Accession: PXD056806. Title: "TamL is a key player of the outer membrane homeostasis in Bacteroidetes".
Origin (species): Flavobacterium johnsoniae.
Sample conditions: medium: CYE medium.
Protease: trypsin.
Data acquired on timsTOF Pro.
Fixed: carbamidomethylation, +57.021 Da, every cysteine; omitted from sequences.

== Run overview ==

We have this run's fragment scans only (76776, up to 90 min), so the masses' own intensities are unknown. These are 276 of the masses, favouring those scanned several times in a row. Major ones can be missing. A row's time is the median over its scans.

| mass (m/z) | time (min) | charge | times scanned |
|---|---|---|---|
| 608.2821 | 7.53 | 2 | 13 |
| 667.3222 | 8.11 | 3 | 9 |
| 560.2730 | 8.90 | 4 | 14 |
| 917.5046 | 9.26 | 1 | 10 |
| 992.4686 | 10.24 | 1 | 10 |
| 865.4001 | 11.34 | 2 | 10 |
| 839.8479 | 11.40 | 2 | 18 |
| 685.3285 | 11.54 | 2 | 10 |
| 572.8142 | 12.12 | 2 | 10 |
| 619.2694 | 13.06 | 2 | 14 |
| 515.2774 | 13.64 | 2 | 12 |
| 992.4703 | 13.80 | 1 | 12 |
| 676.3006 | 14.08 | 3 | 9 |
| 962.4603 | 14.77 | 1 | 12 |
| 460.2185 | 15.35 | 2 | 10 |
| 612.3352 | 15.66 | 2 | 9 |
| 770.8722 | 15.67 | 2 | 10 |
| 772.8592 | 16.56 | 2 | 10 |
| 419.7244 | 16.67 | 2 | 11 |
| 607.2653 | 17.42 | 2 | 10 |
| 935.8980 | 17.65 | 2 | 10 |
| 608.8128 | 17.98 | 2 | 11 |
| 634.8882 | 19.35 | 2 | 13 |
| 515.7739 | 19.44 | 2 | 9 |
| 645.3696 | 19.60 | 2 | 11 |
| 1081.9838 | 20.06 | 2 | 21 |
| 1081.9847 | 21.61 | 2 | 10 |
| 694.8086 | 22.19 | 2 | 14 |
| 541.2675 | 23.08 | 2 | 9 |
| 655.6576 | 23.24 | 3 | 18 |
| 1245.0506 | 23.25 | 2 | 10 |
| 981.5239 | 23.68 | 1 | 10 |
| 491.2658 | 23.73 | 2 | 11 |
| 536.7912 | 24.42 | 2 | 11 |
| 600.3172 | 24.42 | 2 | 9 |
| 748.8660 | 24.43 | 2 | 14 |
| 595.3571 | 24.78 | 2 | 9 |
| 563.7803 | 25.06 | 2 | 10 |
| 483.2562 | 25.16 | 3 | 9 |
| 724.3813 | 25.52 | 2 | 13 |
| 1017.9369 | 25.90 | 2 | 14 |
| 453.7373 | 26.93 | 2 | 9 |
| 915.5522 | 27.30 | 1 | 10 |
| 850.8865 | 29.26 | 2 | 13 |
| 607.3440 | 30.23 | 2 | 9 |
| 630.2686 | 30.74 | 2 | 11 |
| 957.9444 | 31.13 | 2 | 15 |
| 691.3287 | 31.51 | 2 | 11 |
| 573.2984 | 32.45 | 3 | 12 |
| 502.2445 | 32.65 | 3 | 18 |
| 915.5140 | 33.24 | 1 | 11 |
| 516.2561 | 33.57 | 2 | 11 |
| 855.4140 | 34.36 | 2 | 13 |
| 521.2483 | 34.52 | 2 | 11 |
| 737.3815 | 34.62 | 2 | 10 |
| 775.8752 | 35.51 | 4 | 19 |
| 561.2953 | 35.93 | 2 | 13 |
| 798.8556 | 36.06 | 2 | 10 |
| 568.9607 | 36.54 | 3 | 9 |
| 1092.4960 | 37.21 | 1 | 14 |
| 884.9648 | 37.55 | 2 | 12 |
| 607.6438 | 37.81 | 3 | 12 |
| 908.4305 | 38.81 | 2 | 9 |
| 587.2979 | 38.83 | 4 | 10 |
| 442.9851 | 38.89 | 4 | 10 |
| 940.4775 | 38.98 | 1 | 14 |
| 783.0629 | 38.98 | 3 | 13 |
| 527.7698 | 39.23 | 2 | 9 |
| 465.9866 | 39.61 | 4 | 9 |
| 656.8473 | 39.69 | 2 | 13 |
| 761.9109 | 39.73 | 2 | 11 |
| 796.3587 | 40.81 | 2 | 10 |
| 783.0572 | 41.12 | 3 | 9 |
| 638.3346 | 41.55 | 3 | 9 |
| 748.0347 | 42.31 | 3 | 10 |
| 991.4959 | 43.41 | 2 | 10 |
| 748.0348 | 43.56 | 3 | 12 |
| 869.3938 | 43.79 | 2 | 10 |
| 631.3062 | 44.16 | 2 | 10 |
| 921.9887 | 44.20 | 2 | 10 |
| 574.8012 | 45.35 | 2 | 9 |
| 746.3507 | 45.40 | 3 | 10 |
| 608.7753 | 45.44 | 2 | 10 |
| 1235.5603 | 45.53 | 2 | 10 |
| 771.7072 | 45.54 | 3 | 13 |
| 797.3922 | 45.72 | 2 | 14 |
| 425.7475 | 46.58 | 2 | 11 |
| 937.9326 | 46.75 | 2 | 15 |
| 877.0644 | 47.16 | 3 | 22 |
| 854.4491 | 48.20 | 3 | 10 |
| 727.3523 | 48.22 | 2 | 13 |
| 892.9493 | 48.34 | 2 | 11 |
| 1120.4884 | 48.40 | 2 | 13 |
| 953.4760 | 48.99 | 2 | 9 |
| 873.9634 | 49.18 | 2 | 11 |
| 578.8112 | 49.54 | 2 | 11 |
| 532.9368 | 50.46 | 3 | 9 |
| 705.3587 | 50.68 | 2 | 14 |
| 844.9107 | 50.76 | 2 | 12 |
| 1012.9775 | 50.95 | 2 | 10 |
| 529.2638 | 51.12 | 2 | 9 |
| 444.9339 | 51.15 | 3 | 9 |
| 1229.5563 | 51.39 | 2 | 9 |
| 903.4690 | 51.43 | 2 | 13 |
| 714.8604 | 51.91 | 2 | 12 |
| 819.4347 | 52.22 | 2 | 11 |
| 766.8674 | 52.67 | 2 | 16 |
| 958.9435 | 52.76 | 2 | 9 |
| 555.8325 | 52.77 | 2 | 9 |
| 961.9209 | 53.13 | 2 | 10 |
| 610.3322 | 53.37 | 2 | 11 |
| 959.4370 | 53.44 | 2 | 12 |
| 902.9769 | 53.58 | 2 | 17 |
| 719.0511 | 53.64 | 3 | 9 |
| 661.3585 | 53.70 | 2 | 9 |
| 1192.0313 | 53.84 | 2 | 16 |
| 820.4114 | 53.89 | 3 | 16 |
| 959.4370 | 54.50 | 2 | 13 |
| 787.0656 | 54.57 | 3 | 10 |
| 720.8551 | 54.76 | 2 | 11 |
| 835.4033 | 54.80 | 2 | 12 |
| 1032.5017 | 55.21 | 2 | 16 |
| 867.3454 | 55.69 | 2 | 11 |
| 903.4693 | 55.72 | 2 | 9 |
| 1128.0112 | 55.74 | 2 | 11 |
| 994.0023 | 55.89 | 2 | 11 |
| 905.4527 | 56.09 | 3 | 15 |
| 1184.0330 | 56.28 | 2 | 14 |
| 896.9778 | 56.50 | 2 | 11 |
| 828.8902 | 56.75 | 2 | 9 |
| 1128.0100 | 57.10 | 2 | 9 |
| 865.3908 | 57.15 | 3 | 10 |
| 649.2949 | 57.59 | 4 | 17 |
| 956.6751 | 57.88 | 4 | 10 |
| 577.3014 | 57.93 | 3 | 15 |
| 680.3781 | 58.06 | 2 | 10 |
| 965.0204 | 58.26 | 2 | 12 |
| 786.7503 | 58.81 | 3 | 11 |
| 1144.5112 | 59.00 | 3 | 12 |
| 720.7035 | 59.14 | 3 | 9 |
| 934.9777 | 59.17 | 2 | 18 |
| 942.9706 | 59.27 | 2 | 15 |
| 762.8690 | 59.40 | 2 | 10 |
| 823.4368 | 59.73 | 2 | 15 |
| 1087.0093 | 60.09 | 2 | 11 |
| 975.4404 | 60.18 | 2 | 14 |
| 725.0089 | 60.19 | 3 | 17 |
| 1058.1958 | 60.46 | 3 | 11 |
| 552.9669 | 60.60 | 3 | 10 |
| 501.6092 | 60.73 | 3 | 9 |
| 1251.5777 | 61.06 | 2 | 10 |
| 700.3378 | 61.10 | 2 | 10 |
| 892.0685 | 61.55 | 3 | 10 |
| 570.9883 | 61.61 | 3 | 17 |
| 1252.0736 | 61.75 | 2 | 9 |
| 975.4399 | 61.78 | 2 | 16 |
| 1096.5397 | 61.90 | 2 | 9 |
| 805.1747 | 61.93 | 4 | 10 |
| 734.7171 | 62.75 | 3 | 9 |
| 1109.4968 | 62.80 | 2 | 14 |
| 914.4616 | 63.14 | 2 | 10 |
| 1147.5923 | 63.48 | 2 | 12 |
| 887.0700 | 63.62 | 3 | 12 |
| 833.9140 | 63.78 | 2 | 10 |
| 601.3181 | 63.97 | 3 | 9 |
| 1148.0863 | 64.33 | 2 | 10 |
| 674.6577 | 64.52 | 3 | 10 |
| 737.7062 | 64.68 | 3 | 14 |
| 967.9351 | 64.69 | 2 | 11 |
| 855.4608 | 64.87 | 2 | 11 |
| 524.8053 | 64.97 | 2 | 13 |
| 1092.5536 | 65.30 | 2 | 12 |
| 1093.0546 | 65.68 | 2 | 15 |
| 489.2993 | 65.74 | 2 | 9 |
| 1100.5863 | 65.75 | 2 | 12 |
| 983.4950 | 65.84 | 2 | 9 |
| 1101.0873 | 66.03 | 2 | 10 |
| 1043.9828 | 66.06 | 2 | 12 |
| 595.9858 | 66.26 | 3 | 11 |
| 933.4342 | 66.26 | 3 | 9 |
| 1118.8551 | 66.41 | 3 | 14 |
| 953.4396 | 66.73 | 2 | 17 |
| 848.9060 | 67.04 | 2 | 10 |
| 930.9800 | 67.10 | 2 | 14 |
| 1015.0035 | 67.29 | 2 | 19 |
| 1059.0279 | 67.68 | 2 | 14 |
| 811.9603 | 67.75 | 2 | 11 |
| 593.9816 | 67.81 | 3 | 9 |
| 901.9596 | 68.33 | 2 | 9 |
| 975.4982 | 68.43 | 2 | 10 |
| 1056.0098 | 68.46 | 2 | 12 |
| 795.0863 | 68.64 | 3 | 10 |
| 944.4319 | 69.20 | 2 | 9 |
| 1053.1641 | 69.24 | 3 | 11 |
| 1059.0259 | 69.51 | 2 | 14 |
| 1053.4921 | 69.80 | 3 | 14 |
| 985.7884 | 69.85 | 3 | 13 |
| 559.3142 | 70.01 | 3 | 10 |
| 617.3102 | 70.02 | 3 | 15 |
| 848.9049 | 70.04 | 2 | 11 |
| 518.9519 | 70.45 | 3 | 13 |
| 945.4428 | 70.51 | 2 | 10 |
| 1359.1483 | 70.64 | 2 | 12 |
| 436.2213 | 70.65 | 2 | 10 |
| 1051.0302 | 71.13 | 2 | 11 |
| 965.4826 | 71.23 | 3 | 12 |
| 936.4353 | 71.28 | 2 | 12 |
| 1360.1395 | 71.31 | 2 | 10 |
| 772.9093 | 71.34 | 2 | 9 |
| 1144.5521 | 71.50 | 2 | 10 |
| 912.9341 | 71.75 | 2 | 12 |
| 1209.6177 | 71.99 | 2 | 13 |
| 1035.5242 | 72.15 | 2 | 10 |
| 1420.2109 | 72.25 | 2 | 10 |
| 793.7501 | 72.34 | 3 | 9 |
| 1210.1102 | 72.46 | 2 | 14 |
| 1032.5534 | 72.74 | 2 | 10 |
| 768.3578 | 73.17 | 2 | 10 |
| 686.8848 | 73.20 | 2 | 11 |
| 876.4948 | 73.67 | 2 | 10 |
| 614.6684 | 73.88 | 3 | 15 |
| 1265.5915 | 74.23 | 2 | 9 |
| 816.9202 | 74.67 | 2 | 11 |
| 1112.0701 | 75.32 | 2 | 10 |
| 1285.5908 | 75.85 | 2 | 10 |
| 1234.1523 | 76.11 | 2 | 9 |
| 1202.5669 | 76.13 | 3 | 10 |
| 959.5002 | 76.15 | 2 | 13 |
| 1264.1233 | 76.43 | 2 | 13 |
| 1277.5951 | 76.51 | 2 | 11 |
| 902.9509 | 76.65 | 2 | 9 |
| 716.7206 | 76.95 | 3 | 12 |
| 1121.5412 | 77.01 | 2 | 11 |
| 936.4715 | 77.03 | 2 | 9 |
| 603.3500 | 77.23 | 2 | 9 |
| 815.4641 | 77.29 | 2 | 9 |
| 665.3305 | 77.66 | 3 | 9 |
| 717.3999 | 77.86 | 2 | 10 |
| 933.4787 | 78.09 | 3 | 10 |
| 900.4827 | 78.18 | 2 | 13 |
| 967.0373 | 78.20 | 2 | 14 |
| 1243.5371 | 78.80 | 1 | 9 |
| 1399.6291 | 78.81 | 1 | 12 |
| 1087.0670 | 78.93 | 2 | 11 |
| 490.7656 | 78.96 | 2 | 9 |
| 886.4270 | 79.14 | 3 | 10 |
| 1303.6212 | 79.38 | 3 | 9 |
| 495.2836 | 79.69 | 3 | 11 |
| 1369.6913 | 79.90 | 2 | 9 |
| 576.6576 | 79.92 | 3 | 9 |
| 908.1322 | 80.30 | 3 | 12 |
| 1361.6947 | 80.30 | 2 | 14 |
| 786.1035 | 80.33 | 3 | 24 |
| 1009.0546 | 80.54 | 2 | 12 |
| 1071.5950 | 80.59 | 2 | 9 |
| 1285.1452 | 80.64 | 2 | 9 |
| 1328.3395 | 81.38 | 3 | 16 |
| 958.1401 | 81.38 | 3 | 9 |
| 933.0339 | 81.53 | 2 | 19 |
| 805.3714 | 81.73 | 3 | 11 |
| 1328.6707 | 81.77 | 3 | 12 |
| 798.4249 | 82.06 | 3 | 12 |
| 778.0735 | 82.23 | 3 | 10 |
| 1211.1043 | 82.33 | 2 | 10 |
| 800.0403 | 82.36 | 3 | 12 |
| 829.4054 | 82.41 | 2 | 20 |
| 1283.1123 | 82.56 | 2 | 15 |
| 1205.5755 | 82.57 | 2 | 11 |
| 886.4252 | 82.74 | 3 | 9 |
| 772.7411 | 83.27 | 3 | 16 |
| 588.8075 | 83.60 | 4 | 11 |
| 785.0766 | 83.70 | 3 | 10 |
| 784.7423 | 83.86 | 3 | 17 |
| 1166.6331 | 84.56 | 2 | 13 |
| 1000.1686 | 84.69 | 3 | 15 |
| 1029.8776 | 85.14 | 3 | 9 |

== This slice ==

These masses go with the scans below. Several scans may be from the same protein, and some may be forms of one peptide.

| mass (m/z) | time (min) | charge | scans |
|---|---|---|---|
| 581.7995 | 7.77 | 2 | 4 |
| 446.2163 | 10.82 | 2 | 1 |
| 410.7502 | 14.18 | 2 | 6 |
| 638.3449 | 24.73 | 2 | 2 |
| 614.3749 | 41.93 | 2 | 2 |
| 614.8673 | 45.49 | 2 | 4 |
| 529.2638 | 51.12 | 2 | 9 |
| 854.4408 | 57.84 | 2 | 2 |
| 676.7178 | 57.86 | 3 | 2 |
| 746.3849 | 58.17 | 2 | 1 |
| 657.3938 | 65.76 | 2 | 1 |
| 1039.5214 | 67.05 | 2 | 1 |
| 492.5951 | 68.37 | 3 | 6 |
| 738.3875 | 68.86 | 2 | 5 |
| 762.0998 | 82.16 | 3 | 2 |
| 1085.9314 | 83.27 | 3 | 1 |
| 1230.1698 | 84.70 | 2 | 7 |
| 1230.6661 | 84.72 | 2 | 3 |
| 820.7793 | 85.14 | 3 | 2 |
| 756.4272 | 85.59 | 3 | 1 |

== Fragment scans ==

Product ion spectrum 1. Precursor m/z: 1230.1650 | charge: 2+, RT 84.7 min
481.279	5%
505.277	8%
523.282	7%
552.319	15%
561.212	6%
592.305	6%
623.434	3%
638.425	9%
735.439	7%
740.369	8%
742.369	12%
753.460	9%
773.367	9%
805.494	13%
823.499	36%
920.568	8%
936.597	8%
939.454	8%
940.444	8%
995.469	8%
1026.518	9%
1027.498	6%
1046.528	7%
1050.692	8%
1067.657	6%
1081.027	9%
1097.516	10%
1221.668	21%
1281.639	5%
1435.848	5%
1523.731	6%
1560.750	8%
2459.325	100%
Putative peptide: NAQLLVLAINQALASEAFSTAGTR 90%
From: 4Fe-4S ferredoxin, iron-sulfur binding domain protein (Fjoh_1635, A5FJF2)
Explained peaks: 505.277 is y5; 523.282 is b5-17; 592.305 is y6; 735.439 is b7-17; 805.494 is b8-18; 823.499 is b8; 936.597 is b9; 939.454 is y9; 1097.516 is y11; 1221.668 is precursor-17^2+; 1281.639 is y13; 1523.731 is y15; 2459.325 is precursor

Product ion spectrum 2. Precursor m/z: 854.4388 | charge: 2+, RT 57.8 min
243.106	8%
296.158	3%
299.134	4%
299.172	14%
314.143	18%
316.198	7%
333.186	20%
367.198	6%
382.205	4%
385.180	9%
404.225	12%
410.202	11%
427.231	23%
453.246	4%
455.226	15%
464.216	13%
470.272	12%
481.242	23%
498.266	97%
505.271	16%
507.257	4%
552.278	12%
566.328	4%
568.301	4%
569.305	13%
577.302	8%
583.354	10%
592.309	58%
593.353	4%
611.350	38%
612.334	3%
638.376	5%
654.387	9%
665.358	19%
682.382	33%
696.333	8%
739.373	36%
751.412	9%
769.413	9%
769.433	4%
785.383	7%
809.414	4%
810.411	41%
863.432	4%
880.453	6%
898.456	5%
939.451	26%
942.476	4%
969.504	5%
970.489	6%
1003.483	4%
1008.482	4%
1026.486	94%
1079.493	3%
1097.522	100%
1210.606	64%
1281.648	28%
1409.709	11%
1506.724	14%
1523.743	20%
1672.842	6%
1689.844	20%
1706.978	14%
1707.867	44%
Against scan 1, this peptide measures about 751.45 Da lighter. Recurring here: that scan's y5, y6, y9, y11, y13 and y15.
Putative peptide: AINQALASEAFSTAGTR 99%
From: 4Fe-4S ferredoxin, iron-sulfur binding domain protein (Fjoh_1635, A5FJF2)
Explained peaks: 243.106 is internal NQ; 299.172 is b3; 314.143 is internal NQA; 333.186 is y3; 404.225 is y4; 410.202 is b4-17; 427.231 is b4; 470.272 is a5; 481.242 is b5-17; 498.266 is b5; 505.271 is y5; 583.354 is a6; 592.309 is y6; 611.350 is b6; 665.358 is b7-17; 682.382 is b7; 739.373 is y7; 751.412 is b8-18; 769.413 is b8; 810.411 is y8; 880.453 is b9-18; 898.456 is b9; 939.451 is y9; 969.504 is b10; 1008.482 is y10-18; 1026.486 is y10; 1097.522 is y11; 1210.606 is y12; 1281.648 is y13; 1409.709 is y14; 1506.724 is y15-17; 1523.743 is y15; 1707.867 is precursor

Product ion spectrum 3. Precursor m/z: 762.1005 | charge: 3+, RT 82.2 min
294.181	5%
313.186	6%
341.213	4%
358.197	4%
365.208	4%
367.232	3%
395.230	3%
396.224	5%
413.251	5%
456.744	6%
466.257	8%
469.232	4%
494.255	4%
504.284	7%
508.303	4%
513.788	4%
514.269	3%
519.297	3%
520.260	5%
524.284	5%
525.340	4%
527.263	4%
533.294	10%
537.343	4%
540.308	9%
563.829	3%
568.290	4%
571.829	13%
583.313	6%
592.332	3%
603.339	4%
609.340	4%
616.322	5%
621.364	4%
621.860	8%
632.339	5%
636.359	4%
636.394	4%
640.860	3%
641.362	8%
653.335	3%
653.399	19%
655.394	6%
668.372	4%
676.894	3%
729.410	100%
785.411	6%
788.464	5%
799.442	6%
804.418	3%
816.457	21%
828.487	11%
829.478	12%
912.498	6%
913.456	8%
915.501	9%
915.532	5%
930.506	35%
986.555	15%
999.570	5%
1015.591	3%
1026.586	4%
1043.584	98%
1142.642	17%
Putative peptide: QALVQIYNIVVGASVPVSLDAK 99%
From: 4Fe-4S ferredoxin, iron-sulfur binding domain protein (Fjoh_1635, A5FJF2)
Explained peaks: 313.186 is b3; 365.208 is y7^2+; 395.230 is b4-17; 533.294 is y5; 540.308 is b5; 571.829 is y12^2+; 621.364 is y13^2+; 653.399 is b6; 729.410 is y7; 788.464 is a7; 799.442 is b7-17; 816.457 is b7; 828.487 is y8; 912.498 is b8-18; 915.501 is y9; 930.506 is b8; 986.555 is y10; 1015.591 is a9; 1043.584 is b9; 1142.642 is b10

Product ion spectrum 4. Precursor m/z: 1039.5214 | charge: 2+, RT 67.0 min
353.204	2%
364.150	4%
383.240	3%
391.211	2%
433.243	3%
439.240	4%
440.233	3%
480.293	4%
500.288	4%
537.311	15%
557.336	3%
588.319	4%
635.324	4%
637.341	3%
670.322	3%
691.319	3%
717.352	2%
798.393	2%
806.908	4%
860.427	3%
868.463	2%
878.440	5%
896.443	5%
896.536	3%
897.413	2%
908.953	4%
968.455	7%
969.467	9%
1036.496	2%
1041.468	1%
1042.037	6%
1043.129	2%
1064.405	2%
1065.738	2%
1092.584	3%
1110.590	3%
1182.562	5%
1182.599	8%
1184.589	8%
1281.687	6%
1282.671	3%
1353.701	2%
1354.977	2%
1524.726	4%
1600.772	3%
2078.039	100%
Putative peptide: YVGFSTAAVTLAACEGPVHK 90%
From: 4Fe-4S ferredoxin, iron-sulfur binding domain protein (Fjoh_1635, A5FJF2)
Explained peaks: 383.240 is y3; 391.211 is internal GPVH; 480.293 is y4; 537.311 is y5; 878.440 is b9-18; 896.443 is b9; 897.413 is y8; 968.455 is y9; 1092.584 is b11-18; 1110.590 is b11; 1182.599 is y11; 1281.687 is y12; 2078.039 is precursor

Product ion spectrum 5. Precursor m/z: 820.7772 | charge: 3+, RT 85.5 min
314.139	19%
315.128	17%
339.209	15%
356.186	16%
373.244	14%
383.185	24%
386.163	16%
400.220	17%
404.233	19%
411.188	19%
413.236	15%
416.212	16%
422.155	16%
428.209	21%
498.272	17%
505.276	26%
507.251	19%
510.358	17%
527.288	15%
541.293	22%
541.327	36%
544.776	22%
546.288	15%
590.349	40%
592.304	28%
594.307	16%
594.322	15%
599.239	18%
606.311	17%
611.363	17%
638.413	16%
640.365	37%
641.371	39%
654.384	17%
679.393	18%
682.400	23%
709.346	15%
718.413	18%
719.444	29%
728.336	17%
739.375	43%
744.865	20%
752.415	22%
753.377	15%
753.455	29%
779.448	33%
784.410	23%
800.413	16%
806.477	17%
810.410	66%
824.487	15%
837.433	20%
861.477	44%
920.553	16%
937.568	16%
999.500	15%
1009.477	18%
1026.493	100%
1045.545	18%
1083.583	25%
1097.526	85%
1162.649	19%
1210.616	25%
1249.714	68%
Compared with scan 1, this peptide measures about 0.99 Da heavier. The peaks in common include scan 1's y5, y6 and y11. Shifted by that mass: scan 1's b8 to 824.487.
Putative peptide: NAQ[Deamidated]LLVLAINQALASEAFSTAGTR 50%; or N[Deamidated]AQLLVLAINQALASEAFSTAGTR 45%
Too few site-determining ions to place the modification firmly.
From: 4Fe-4S ferredoxin, iron-sulfur binding domain protein (Fjoh_1635, A5FJF2)
Explained peaks under the best match: 315.128 is b3; 400.220 is a4; 404.233 is y4; 411.188 is b4-17; 428.209 is b4; 505.276 is y5; 541.293 is b5; 592.304 is y6; 640.365 is b6; 739.375 is y7; 753.377 is y15-18^2+; 753.455 is b7; 806.477 is b8-18; 810.410 is y8; 824.487 is b8; 920.553 is b9-17; 937.568 is b9; 1009.477 is y10-17; 1026.493 is y10; 1097.526 is y11; 1162.649 is b11-17; 1210.616 is y12

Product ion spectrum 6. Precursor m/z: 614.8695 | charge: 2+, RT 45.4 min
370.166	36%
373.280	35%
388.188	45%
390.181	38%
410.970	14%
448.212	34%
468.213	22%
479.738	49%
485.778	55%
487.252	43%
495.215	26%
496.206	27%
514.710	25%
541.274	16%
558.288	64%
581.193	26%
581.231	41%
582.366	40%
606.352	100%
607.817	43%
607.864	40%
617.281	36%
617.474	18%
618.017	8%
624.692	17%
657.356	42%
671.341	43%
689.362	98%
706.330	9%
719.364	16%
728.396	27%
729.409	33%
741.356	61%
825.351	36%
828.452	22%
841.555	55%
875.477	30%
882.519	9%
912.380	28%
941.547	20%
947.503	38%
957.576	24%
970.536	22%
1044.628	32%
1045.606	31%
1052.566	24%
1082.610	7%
Putative peptide: KGSN[Deamidated]AVVAQLIK 95%
From: 4Fe-4S ferredoxin, iron-sulfur binding domain protein (Fjoh_1635, A5FJF2)
Explained peaks: 370.166 is b4-18; 373.280 is y3; 388.188 is b4; 558.288 is b6; 606.352 is precursor-17^2+; 657.356 is b7; 728.396 is b8; 841.555 is y8; 1082.610 is b11

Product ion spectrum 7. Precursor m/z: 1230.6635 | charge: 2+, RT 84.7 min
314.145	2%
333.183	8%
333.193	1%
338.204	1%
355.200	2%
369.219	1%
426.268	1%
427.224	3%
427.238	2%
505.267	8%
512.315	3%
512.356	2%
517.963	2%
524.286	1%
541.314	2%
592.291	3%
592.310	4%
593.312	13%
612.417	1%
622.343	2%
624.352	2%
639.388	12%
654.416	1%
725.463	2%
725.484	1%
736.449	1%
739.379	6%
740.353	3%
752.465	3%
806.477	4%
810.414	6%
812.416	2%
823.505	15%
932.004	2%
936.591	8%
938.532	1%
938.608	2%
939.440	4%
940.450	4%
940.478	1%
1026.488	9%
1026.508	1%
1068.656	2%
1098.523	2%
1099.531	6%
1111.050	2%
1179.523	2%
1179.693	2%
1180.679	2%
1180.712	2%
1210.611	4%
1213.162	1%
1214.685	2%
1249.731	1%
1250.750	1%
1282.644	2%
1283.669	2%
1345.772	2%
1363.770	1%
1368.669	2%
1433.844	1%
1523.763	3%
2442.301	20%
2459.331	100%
Putative peptide: NAQLLVLAINQALASEAFSTAGTR via the M+1 peak 90%
From: 4Fe-4S ferredoxin, iron-sulfur binding domain protein (Fjoh_1635, A5FJF2)
Explained peaks: 314.145 is b3; 333.183 is y3; 427.224 is b4; 505.267 is y5; 592.310 is y6; 593.312 is y6 M+1; 639.388 is b6; 739.379 is y7; 752.465 is b7; 806.477 is b8-17; 810.414 is y8; 823.505 is b8; 936.591 is b9; 939.440 is y9; 940.450 is y9 M+1; 1026.488 is y10; 1210.611 is y12; 1249.731 is b12; 1345.772 is b13-17; 1433.844 is b14; 1523.763 is y15; 2459.331 is precursor

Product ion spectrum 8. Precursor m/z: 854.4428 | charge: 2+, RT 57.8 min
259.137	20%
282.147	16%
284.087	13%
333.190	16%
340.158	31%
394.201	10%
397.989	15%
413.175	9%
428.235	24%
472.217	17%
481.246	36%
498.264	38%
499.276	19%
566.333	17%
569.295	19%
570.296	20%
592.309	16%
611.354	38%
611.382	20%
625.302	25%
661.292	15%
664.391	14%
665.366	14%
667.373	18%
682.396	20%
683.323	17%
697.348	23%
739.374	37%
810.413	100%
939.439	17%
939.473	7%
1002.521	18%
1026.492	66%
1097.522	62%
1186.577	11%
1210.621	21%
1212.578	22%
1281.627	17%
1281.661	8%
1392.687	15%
The same precursor as scan 2 and at about the same time. Shared peaks include that scan's y6, y7, y8, y9, y10, y11, y12 and y13.
Putative peptide: AINQALASEAFSTAGTR 99%
From: 4Fe-4S ferredoxin, iron-sulfur binding domain protein (Fjoh_1635, A5FJF2)
Explained peaks: 259.137 is y2-17; 282.147 is b3-17; 333.190 is y3; 481.246 is b5-17; 498.264 is b5; 592.309 is y6; 611.354 is b6; 664.391 is b7-18; 665.366 is b7-17; 682.396 is b7; 739.374 is y7; 810.413 is y8; 939.439 is y9; 1026.492 is y10; 1097.522 is y11; 1186.577 is b12-17; 1210.621 is y12; 1281.627 is y13; 1392.687 is y14-17

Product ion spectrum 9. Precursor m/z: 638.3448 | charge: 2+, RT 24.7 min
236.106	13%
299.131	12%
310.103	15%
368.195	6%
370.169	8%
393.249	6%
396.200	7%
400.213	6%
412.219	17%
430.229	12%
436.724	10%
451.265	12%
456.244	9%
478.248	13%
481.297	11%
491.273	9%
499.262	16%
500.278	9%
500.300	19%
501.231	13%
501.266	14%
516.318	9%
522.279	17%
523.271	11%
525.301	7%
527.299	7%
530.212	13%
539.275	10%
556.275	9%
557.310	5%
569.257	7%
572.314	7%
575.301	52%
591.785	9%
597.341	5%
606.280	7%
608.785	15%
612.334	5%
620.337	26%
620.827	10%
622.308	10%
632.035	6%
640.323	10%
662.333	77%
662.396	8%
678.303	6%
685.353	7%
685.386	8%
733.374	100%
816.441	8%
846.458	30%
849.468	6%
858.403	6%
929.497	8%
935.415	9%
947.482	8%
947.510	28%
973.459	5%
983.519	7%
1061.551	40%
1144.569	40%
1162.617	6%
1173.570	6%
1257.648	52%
Putative peptide: LTNTLASPTTEK 99%
From: 4Fe-4S ferredoxin, iron-sulfur binding domain protein (Fjoh_1635, A5FJF2)
Explained peaks: 412.219 is b4-18; 430.229 is b4; 478.248 is y4; 522.279 is y10-18^2+; 525.301 is b5-18; 575.301 is y5; 662.333 is y6; 733.374 is y7; 846.458 is y8; 929.497 is y9-18; 947.510 is y9; 983.519 is b10-17; 1061.551 is y10; 1144.569 is y11-18; 1162.617 is y11

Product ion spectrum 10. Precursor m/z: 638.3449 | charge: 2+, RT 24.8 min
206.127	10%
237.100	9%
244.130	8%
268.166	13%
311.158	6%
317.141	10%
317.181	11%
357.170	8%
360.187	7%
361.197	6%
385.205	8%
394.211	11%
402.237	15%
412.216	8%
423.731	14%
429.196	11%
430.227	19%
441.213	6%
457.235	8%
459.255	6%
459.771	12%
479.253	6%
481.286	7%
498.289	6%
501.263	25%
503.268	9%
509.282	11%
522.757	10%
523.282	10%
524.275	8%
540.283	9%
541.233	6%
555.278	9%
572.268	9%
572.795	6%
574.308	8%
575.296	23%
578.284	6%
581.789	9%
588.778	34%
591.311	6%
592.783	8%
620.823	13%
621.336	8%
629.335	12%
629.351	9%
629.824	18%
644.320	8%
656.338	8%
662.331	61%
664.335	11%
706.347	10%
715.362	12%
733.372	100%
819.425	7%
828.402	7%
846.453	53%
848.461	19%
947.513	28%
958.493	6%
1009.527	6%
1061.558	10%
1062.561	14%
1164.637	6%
Same precursor as scan 9 and at about the same time. The peaks in common include scan 9's b4, y5, y6, y7, y8, y9 and y10.
Putative peptide: LTNTLASPTTEK 99%
From: 4Fe-4S ferredoxin, iron-sulfur binding domain protein (Fjoh_1635, A5FJF2)
Explained peaks: 402.237 is a4; 412.216 is b4-18; 423.731 is y8^2+; 429.196 is internal PTTE; 430.227 is b4; 522.757 is y10-17^2+; 572.795 is y11-18^2+; 575.296 is y5; 629.335 is precursor-18^2+; 629.824 is precursor-17^2+; 644.320 is y6-18; 662.331 is y6; 715.362 is y7-18; 733.372 is y7; 846.453 is y8; 947.513 is y9; 1061.558 is y10

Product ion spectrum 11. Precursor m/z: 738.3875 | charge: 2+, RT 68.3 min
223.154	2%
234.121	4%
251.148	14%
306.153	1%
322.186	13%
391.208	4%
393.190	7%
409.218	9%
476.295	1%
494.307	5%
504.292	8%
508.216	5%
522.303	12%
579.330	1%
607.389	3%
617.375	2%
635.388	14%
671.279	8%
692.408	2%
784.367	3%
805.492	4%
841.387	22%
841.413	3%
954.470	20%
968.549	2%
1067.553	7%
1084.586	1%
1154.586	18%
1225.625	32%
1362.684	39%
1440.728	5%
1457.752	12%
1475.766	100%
Putative peptide: IHASILGLYDSMR 99%
From: 4Fe-4S ferredoxin, iron-sulfur binding domain protein (Fjoh_1635, A5FJF2)
Explained peaks: 223.154 is a2; 251.148 is b2; 322.186 is b3; 391.208 is b4-18; 393.190 is y3; 409.218 is b4; 494.307 is a5; 504.292 is b5-18; 508.216 is y4; 522.303 is b5; 607.389 is a6; 617.375 is b6-18; 635.388 is b6; 671.279 is y5; 692.408 is b7; 784.367 is y6; 805.492 is b8; 841.387 is y7; 954.470 is y8; 968.549 is b9; 1067.553 is y9; 1154.586 is y10; 1225.625 is y11; 1362.684 is y12; 1475.766 is precursor

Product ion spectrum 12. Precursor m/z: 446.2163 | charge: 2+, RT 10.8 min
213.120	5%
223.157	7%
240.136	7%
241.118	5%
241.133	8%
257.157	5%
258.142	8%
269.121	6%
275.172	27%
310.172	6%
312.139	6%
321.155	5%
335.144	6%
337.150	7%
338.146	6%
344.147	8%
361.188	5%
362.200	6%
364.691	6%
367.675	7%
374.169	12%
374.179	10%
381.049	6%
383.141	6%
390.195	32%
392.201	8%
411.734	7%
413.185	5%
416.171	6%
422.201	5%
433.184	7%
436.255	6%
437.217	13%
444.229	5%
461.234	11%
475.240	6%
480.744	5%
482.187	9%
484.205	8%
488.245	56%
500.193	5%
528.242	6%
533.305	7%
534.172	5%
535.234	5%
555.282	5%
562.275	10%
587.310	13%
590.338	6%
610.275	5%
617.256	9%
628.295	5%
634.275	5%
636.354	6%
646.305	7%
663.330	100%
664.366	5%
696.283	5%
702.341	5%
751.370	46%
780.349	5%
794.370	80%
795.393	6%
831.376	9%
Putative peptide: PMTTADQK 99%
From: 4Fe-4S ferredoxin, iron-sulfur binding domain protein (Fjoh_1635, A5FJF2)
Explained peaks: 258.142 is y2-17; 275.172 is y2; 312.139 is b3-18; 390.195 is y3; 413.185 is b4-18; 437.217 is precursor-18^2+; 461.234 is y4; 562.275 is y5; 617.256 is b6; 646.305 is y6-17; 663.330 is y6; 794.370 is y7

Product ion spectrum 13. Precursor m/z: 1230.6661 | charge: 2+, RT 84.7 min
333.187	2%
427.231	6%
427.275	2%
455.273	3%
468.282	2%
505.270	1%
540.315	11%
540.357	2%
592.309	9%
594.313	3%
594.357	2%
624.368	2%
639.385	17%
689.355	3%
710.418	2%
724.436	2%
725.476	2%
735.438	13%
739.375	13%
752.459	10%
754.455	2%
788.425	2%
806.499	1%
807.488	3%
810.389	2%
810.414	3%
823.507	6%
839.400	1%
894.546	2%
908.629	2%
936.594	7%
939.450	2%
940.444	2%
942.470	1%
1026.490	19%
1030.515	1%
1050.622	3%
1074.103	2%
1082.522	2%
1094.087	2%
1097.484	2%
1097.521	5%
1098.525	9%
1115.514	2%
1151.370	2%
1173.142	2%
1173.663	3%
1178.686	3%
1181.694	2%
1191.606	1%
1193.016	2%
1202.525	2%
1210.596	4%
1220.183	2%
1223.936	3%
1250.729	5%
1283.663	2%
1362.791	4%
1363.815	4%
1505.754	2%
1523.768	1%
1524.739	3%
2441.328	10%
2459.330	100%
Putative peptide: NAQLLVLAINQALASEAFSTAGTR via the M+1 peak 70%; or NAQLLVLAINQ[Deamidated]ALASEAFSTAGTR 10%
Deamidation and a 13C precursor both add about 1 Da.
From: 4Fe-4S ferredoxin, iron-sulfur binding domain protein (Fjoh_1635, A5FJF2), if the peptide is right
Explained peaks under the best match: 333.187 is y3; 427.231 is b4; 505.270 is y5; 540.315 is b5; 592.309 is y6; 639.385 is b6; 735.438 is b7-17; 739.375 is y7; 752.459 is b7; 810.414 is y8; 823.507 is b8; 936.594 is b9; 939.450 is y9; 1026.490 is y10; 1050.622 is b10; 1097.521 is y11; 1098.525 is y11 M+1; 1173.142 is y23^2+; 1178.686 is b11; 1210.596 is y12; 1362.791 is b13; 1505.754 is y15-18; 1523.768 is y15; 2459.330 is precursor

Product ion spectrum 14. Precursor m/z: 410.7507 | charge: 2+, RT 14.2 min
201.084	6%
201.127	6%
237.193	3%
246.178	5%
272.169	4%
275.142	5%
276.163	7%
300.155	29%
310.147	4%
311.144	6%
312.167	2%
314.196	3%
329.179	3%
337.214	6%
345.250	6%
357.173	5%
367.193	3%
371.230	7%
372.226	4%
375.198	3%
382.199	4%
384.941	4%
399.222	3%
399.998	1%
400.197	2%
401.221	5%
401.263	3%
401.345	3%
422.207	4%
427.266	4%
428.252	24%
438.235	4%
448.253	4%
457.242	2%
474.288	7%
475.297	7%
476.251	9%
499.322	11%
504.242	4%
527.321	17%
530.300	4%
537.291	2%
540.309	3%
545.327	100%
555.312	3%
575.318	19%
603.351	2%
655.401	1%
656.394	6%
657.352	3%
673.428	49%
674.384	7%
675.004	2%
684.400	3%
Putative peptide: FKAEVVK 99%
From: 4Fe-4S ferredoxin, iron-sulfur binding domain protein (Fjoh_1635, A5FJF2)
Explained peaks: 201.084 is internal AE; 246.178 is y2; 300.155 is internal AEV; 329.179 is b6-17^2+; 337.214 is y6^2+; 345.250 is y3; 399.222 is internal AEVV; 428.252 is internal KAEV; 448.253 is a4; 474.288 is y4; 476.251 is b4; 527.321 is y5-18; 545.327 is y5; 575.318 is b5; 655.401 is y6-18; 656.394 is y6-17; 657.352 is b6-17; 673.428 is y6; 674.384 is b6

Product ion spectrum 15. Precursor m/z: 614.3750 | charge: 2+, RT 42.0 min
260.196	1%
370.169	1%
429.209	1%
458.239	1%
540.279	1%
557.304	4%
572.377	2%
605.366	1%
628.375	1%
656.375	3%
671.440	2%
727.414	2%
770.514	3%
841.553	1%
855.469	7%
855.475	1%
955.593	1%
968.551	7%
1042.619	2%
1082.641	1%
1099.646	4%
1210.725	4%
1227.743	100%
Compared with scan 6, the neutral mass is about 0.99 Da lighter. Recurring here: scan 6's y8. Moved by the same mass: that scan's b6 to 557.304, b7 to 656.375, b8 to 727.414.
Putative peptide: KGSNAVVAQLIK 99%
From: 4Fe-4S ferredoxin, iron-sulfur binding domain protein (Fjoh_1635, A5FJF2)
Explained peaks: 260.196 is y2; 370.169 is b4-17; 458.239 is b5; 540.279 is b6-17; 557.304 is b6; 572.377 is y5; 605.366 is precursor-18^2+; 628.375 is a7; 656.375 is b7; 671.440 is y6; 727.414 is b8; 770.514 is y7; 841.553 is y8; 855.469 is b9; 955.593 is y9; 968.551 is b10; 1042.619 is y10; 1099.646 is y11; 1227.743 is precursor

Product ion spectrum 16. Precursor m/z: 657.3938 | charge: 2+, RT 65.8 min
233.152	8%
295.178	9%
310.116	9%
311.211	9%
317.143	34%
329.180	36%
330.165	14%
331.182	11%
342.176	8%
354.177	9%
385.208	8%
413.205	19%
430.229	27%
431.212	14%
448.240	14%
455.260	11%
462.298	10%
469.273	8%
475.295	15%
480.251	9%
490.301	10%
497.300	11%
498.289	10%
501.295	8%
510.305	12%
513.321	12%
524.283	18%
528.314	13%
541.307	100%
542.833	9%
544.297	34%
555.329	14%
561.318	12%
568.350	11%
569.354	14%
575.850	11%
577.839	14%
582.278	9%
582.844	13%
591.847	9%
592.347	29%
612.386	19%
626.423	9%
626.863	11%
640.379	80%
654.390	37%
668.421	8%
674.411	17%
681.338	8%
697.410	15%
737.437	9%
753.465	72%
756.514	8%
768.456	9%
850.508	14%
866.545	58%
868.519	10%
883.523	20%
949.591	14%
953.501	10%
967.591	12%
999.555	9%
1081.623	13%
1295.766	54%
Putative peptide: AKGGQVVLLTNTL 99%
From: 4Fe-4S ferredoxin, iron-sulfur binding domain protein (Fjoh_1635, A5FJF2)
Explained peaks: 233.152 is y2; 317.143 is internal TNT; 329.180 is y3-18; 330.165 is y3-17; 342.176 is internal GGQV; 430.229 is y4-18; 431.212 is y4-17; 448.240 is y4; 475.295 is b10-18^2+; 524.283 is b6-17; 541.307 is b6; 544.297 is y5-17; 561.318 is y5; 582.844 is b12-18^2+; 591.847 is b12^2+; 612.386 is a7; 640.379 is b7; 674.411 is y6; 753.465 is b8; 866.545 is b9; 949.591 is b10-18; 967.591 is b10; 1081.623 is b11

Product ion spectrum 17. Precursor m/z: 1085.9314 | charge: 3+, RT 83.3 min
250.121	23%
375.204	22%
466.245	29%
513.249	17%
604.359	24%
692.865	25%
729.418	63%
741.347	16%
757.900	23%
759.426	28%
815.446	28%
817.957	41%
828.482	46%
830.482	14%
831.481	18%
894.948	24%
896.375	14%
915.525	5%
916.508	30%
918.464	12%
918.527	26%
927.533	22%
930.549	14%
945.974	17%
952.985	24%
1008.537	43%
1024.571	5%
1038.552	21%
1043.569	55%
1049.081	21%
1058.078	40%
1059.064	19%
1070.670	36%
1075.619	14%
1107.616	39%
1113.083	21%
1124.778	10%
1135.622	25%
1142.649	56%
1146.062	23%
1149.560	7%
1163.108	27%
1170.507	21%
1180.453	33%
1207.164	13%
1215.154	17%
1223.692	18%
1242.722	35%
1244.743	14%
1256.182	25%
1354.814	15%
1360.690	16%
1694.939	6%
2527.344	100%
Putative peptide: VPMTTADQKQALVQIYNIVVGASVPVSLDAK 60%
From: 4Fe-4S ferredoxin, iron-sulfur binding domain protein (Fjoh_1635, A5FJF2), if the peptide is right
Explained peaks: 729.418 is y7; 828.482 is y8; 915.525 is y9; 1043.569 is y11; 1049.081 is b19-17^2+; 1135.622 is b21^2+; 1142.649 is y12; 1223.692 is y13-18; 1354.814 is y14; 2527.344 is b24

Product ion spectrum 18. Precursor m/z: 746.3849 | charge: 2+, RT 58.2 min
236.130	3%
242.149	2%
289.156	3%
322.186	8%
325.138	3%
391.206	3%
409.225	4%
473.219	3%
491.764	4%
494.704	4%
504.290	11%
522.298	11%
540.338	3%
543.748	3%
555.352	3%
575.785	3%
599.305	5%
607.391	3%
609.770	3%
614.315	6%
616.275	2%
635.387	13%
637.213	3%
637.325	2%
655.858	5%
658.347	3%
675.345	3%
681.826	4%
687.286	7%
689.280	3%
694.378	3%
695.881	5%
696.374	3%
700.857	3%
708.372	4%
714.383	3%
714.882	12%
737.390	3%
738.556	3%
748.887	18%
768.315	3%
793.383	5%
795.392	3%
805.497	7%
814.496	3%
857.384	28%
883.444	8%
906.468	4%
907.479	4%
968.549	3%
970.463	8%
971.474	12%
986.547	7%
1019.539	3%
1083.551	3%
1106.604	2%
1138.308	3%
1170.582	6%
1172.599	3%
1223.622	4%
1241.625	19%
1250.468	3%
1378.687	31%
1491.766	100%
Relative to scan 11, the neutral mass is about 15.99 Da heavier. Recurring here: scan 11's b3, b4, b5, b6, b8 and b9. Moved by the same mass: scan 11's y5 to 687.286, y7 to 857.384, y8 to 970.463, y9 to 1083.551, y10 to 1170.582.
Putative peptide: IHASILGLYDSM[Oxidation]R 99%
From: 4Fe-4S ferredoxin, iron-sulfur binding domain protein (Fjoh_1635, A5FJF2)
Explained peaks: 322.186 is b3; 391.206 is b4-18; 409.225 is b4; 504.290 is b5-18; 522.298 is b5; 607.391 is a6; 635.387 is b6; 687.286 is y5; 714.383 is precursor-64^2+; 737.390 is precursor-18^2+; 793.383 is y7-64; 805.497 is b8; 857.384 is y7; 906.468 is y8-64; 968.549 is b9; 970.463 is y8; 1083.551 is y9; 1170.582 is y10; 1223.622 is y11-18; 1241.625 is y11; 1378.687 is y12; 1491.766 is precursor

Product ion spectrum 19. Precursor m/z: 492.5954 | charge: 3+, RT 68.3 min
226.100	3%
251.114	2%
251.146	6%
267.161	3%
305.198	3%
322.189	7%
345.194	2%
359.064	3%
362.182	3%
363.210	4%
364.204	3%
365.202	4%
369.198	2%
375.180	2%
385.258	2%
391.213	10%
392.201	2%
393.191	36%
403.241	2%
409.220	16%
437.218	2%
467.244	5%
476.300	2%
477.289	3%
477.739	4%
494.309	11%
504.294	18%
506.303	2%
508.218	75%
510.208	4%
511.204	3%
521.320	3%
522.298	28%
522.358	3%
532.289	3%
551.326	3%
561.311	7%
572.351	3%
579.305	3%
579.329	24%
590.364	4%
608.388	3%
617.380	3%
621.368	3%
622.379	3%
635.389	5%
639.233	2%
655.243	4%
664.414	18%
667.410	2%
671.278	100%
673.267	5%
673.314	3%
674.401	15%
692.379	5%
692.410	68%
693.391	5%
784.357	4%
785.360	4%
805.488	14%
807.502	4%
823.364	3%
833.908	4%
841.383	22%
Same neutral mass as scan 11, in a different charge state and at about the same time. The peaks in common include scan 11's b6, b7, b8, y3, y4, y5, y6 and y7.
Putative peptide: IHASILGLYDSMR 99%
From: 4Fe-4S ferredoxin, iron-sulfur binding domain protein (Fjoh_1635, A5FJF2)
Explained peaks: 251.146 is b2; 322.189 is b3; 375.180 is y3-18; 391.213 is b4-18; 393.191 is y3; 409.220 is b4; 477.739 is y8^2+; 494.309 is a5; 504.294 is b5-18; 508.218 is y4; 522.298 is b5; 617.380 is b6-18; 635.389 is b6; 664.414 is a7; 671.278 is y5; 674.401 is b7-18; 692.410 is b7; 784.357 is y6; 805.488 is b8; 823.364 is y7-18; 841.383 is y7

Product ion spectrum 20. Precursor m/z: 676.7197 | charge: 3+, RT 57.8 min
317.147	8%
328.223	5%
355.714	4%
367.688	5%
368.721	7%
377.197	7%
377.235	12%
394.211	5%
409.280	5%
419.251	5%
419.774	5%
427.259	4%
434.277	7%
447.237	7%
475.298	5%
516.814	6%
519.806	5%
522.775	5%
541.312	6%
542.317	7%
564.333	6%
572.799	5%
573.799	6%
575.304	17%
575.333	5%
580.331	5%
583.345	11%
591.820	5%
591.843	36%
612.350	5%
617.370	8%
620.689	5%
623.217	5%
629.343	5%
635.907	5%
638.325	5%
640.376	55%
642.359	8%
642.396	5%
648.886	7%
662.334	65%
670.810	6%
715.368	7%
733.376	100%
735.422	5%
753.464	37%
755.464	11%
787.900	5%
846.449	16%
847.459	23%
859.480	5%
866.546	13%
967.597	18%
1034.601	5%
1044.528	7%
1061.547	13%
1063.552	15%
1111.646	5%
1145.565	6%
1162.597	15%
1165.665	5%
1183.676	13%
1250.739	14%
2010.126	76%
Compared with scan 16, the neutral mass is about 714.36 Da heavier. The peaks in common include that scan's b6, b7, b8, b9, b10 and b12^2+. Moved by the same mass: that scan's y4 to 1162.597 (y11 here).
Putative peptide: AKGGQVVLLTNTLASPTTEK 99%
From: 4Fe-4S ferredoxin, iron-sulfur binding domain protein (Fjoh_1635, A5FJF2)
Explained peaks: 317.147 is internal TNT; 328.223 is internal LLT; 368.721 is b8-17^2+; 377.197 is y3; 377.235 is b8^2+; 475.298 is b10-18^2+; 541.312 is b6; 572.799 is y11-18^2+; 575.304 is y5; 591.843 is b12^2+; 629.343 is y12-18^2+; 640.376 is b7; 662.334 is y6; 715.368 is y7-18; 733.376 is y7; 735.422 is y14-18^2+; 753.464 is b8; 846.449 is y8; 866.546 is b9; 967.597 is b10; 1044.528 is y10-17; 1061.547 is y10; 1145.565 is y11-17; 1162.597 is y11; 1165.665 is b12-17

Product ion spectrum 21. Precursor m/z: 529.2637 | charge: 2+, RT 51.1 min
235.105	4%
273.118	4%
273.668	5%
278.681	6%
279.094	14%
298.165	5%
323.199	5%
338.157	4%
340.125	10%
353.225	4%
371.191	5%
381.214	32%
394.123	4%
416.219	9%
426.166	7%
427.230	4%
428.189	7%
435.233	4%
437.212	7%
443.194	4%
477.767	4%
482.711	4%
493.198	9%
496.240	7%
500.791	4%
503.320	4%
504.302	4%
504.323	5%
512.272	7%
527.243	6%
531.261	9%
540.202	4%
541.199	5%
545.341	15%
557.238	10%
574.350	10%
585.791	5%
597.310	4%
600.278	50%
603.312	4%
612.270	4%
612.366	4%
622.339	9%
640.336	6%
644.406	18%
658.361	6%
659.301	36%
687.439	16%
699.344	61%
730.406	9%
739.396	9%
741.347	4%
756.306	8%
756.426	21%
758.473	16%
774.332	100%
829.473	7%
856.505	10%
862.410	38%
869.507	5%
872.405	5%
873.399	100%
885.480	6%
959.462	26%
Putative peptide: ALVDYDFSK 99%
From: 4Fe-4S ferredoxin, iron-sulfur binding domain protein (Fjoh_1635, A5FJF2)
Explained peaks: 381.214 is y3; 394.123 is internal DYD; 426.166 is internal YDF; 496.240 is y4; 659.301 is y5; 774.332 is y6; 873.399 is y7

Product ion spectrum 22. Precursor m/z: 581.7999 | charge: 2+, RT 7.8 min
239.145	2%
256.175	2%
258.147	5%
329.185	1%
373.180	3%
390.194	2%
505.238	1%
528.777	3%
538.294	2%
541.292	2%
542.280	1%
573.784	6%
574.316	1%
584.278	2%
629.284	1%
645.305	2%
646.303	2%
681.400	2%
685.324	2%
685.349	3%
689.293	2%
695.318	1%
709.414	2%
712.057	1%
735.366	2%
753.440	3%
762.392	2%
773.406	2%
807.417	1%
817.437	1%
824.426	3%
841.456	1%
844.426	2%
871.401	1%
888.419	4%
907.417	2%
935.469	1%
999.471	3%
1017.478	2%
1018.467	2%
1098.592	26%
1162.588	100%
Putative peptide: RVPM[Oxidation]TTADQK 90%
From: 4Fe-4S ferredoxin, iron-sulfur binding domain protein (Fjoh_1635, A5FJF2)
Explained peaks: 239.145 is b2-17; 256.175 is b2; 258.147 is y2-17; 390.194 is y3; 584.278 is b5-17; 645.305 is y6-18; 646.303 is y6-17; 685.324 is b6-17; 773.406 is b7; 824.426 is b8-64; 871.401 is b8-17; 888.419 is b8; 907.417 is y8; 1162.588 is precursor

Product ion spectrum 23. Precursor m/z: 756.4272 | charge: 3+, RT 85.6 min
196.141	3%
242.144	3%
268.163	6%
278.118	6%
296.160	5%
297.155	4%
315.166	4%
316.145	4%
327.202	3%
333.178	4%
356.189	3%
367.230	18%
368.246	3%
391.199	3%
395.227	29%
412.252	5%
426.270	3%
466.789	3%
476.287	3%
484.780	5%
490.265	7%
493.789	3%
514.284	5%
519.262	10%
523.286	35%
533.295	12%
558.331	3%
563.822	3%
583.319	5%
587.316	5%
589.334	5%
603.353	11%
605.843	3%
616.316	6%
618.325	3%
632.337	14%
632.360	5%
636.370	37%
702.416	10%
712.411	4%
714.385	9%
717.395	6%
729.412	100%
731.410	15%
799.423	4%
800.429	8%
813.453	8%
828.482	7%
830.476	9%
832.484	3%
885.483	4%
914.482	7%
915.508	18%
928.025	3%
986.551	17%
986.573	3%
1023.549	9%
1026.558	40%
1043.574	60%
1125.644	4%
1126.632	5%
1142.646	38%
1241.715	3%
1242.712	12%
Compared with scan 3, this peptide measures about 17.02 Da lighter. Recurring here: scan 3's y5, y7, y8, y9 and y10. Moved by the same mass: that scan's b3 to 296.160, b5 to 523.286, b6 to 636.370, b7 to 799.423, b9 to 1026.558.
Putative peptide: [Gln->pyro-Glu]-QALVQIYNIVVGASVPVSLDAK 99%
From: 4Fe-4S ferredoxin, iron-sulfur binding domain protein (Fjoh_1635, A5FJF2)
Explained peaks: 268.163 is a3; 296.160 is b3; 315.166 is y3-18; 316.145 is y3-17; 327.202 is internal NIV; 333.178 is y3; 391.199 is internal IYN; 395.227 is b4; 412.252 is internal ALVQ; 426.270 is internal NIVV; 484.780 is y10-18^2+; 490.265 is internal YNIV; 493.789 is y10^2+; 523.286 is b5; 533.295 is y5; 632.360 is y6; 636.370 is b6; 729.412 is y7; 799.423 is b7; 828.482 is y8; 915.508 is y9; 928.025 is y18-18^2+; 986.551 is y10; 1026.558 is b9; 1043.574 is y11; 1125.644 is b10; 1142.646 is y12; 1241.715 is y13

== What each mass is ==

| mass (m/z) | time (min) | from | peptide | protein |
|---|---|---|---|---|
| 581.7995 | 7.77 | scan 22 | RVPM[Oxidation]TTADQK | 4Fe-4S ferredoxin, iron-sulfur binding domain protein (A5FJF2) |
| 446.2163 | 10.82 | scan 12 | PMTTADQK | 4Fe-4S ferredoxin, iron-sulfur binding domain protein (A5FJF2) |
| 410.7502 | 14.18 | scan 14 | FKAEVVK | 4Fe-4S ferredoxin, iron-sulfur binding domain protein (A5FJF2) |
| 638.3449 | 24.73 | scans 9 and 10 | LTNTLASPTTEK | 4Fe-4S ferredoxin, iron-sulfur binding domain protein (A5FJF2) |
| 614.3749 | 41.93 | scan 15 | KGSNAVVAQLIK | 4Fe-4S ferredoxin, iron-sulfur binding domain protein (A5FJF2) |
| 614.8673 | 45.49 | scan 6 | KGSN[Deamidated]AVVAQLIK | 4Fe-4S ferredoxin, iron-sulfur binding domain protein (A5FJF2) |
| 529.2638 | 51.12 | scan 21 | ALVDYDFSK | 4Fe-4S ferredoxin, iron-sulfur binding domain protein (A5FJF2) |
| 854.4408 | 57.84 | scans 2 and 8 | AINQALASEAFSTAGTR | 4Fe-4S ferredoxin, iron-sulfur binding domain protein (A5FJF2) |
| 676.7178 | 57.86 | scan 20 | AKGGQVVLLTNTLASPTTEK | 4Fe-4S ferredoxin, iron-sulfur binding domain protein (A5FJF2) |
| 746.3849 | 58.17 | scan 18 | IHASILGLYDSM[Oxidation]R | 4Fe-4S ferredoxin, iron-sulfur binding domain protein (A5FJF2) |
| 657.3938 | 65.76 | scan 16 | AKGGQVVLLTNTL | 4Fe-4S ferredoxin, iron-sulfur binding domain protein (A5FJF2) |
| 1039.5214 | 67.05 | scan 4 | YVGFSTAAVTLAACEGPVHK | 4Fe-4S ferredoxin, iron-sulfur binding domain protein (A5FJF2) |
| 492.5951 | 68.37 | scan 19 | IHASILGLYDSMR | 4Fe-4S ferredoxin, iron-sulfur binding domain protein (A5FJF2) |
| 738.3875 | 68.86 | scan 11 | IHASILGLYDSMR | 4Fe-4S ferredoxin, iron-sulfur binding domain protein (A5FJF2) |
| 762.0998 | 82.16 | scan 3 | QALVQIYNIVVGASVPVSLDAK | 4Fe-4S ferredoxin, iron-sulfur binding domain protein (A5FJF2) |
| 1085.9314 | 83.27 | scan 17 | VPMTTADQKQALVQIYNIVVGASVPVSLDAK (uncertain) | 4Fe-4S ferredoxin, iron-sulfur binding domain protein (A5FJF2), if the peptide is right |
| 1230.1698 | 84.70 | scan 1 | NAQLLVLAINQALASEAFSTAGTR | 4Fe-4S ferredoxin, iron-sulfur binding domain protein (A5FJF2) |
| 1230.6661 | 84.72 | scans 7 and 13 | NAQLLVLAINQALASEAFSTAGTR via the M+1 peak | 4Fe-4S ferredoxin, iron-sulfur binding domain protein (A5FJF2) |
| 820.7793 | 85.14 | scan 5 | NAQ[Deamidated]LLVLAINQALASEAFSTAGTR (site uncertain) | 4Fe-4S ferredoxin, iron-sulfur binding domain protein (A5FJF2) |
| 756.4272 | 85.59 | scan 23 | [Gln->pyro-Glu]-QALVQIYNIVVGASVPVSLDAK | 4Fe-4S ferredoxin, iron-sulfur binding domain protein (A5FJF2) |

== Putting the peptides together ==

- Scans 1, 2, 3, 4, 5, 6, 7, 8, 9, 10, 11, 12, 14, 15, 16, 18, 19, 20, 21, 22 and 23: 13 peptides of 4Fe-4S ferredoxin, iron-sulfur binding domain protein (Fjoh_1635, A5FJF2). These scans cover residues 57-76, 136-148, 177-196, 233-241, 296-334, 356-379 and 383-394 of its 1019 residues. Scans 13 and 17 may belong here too.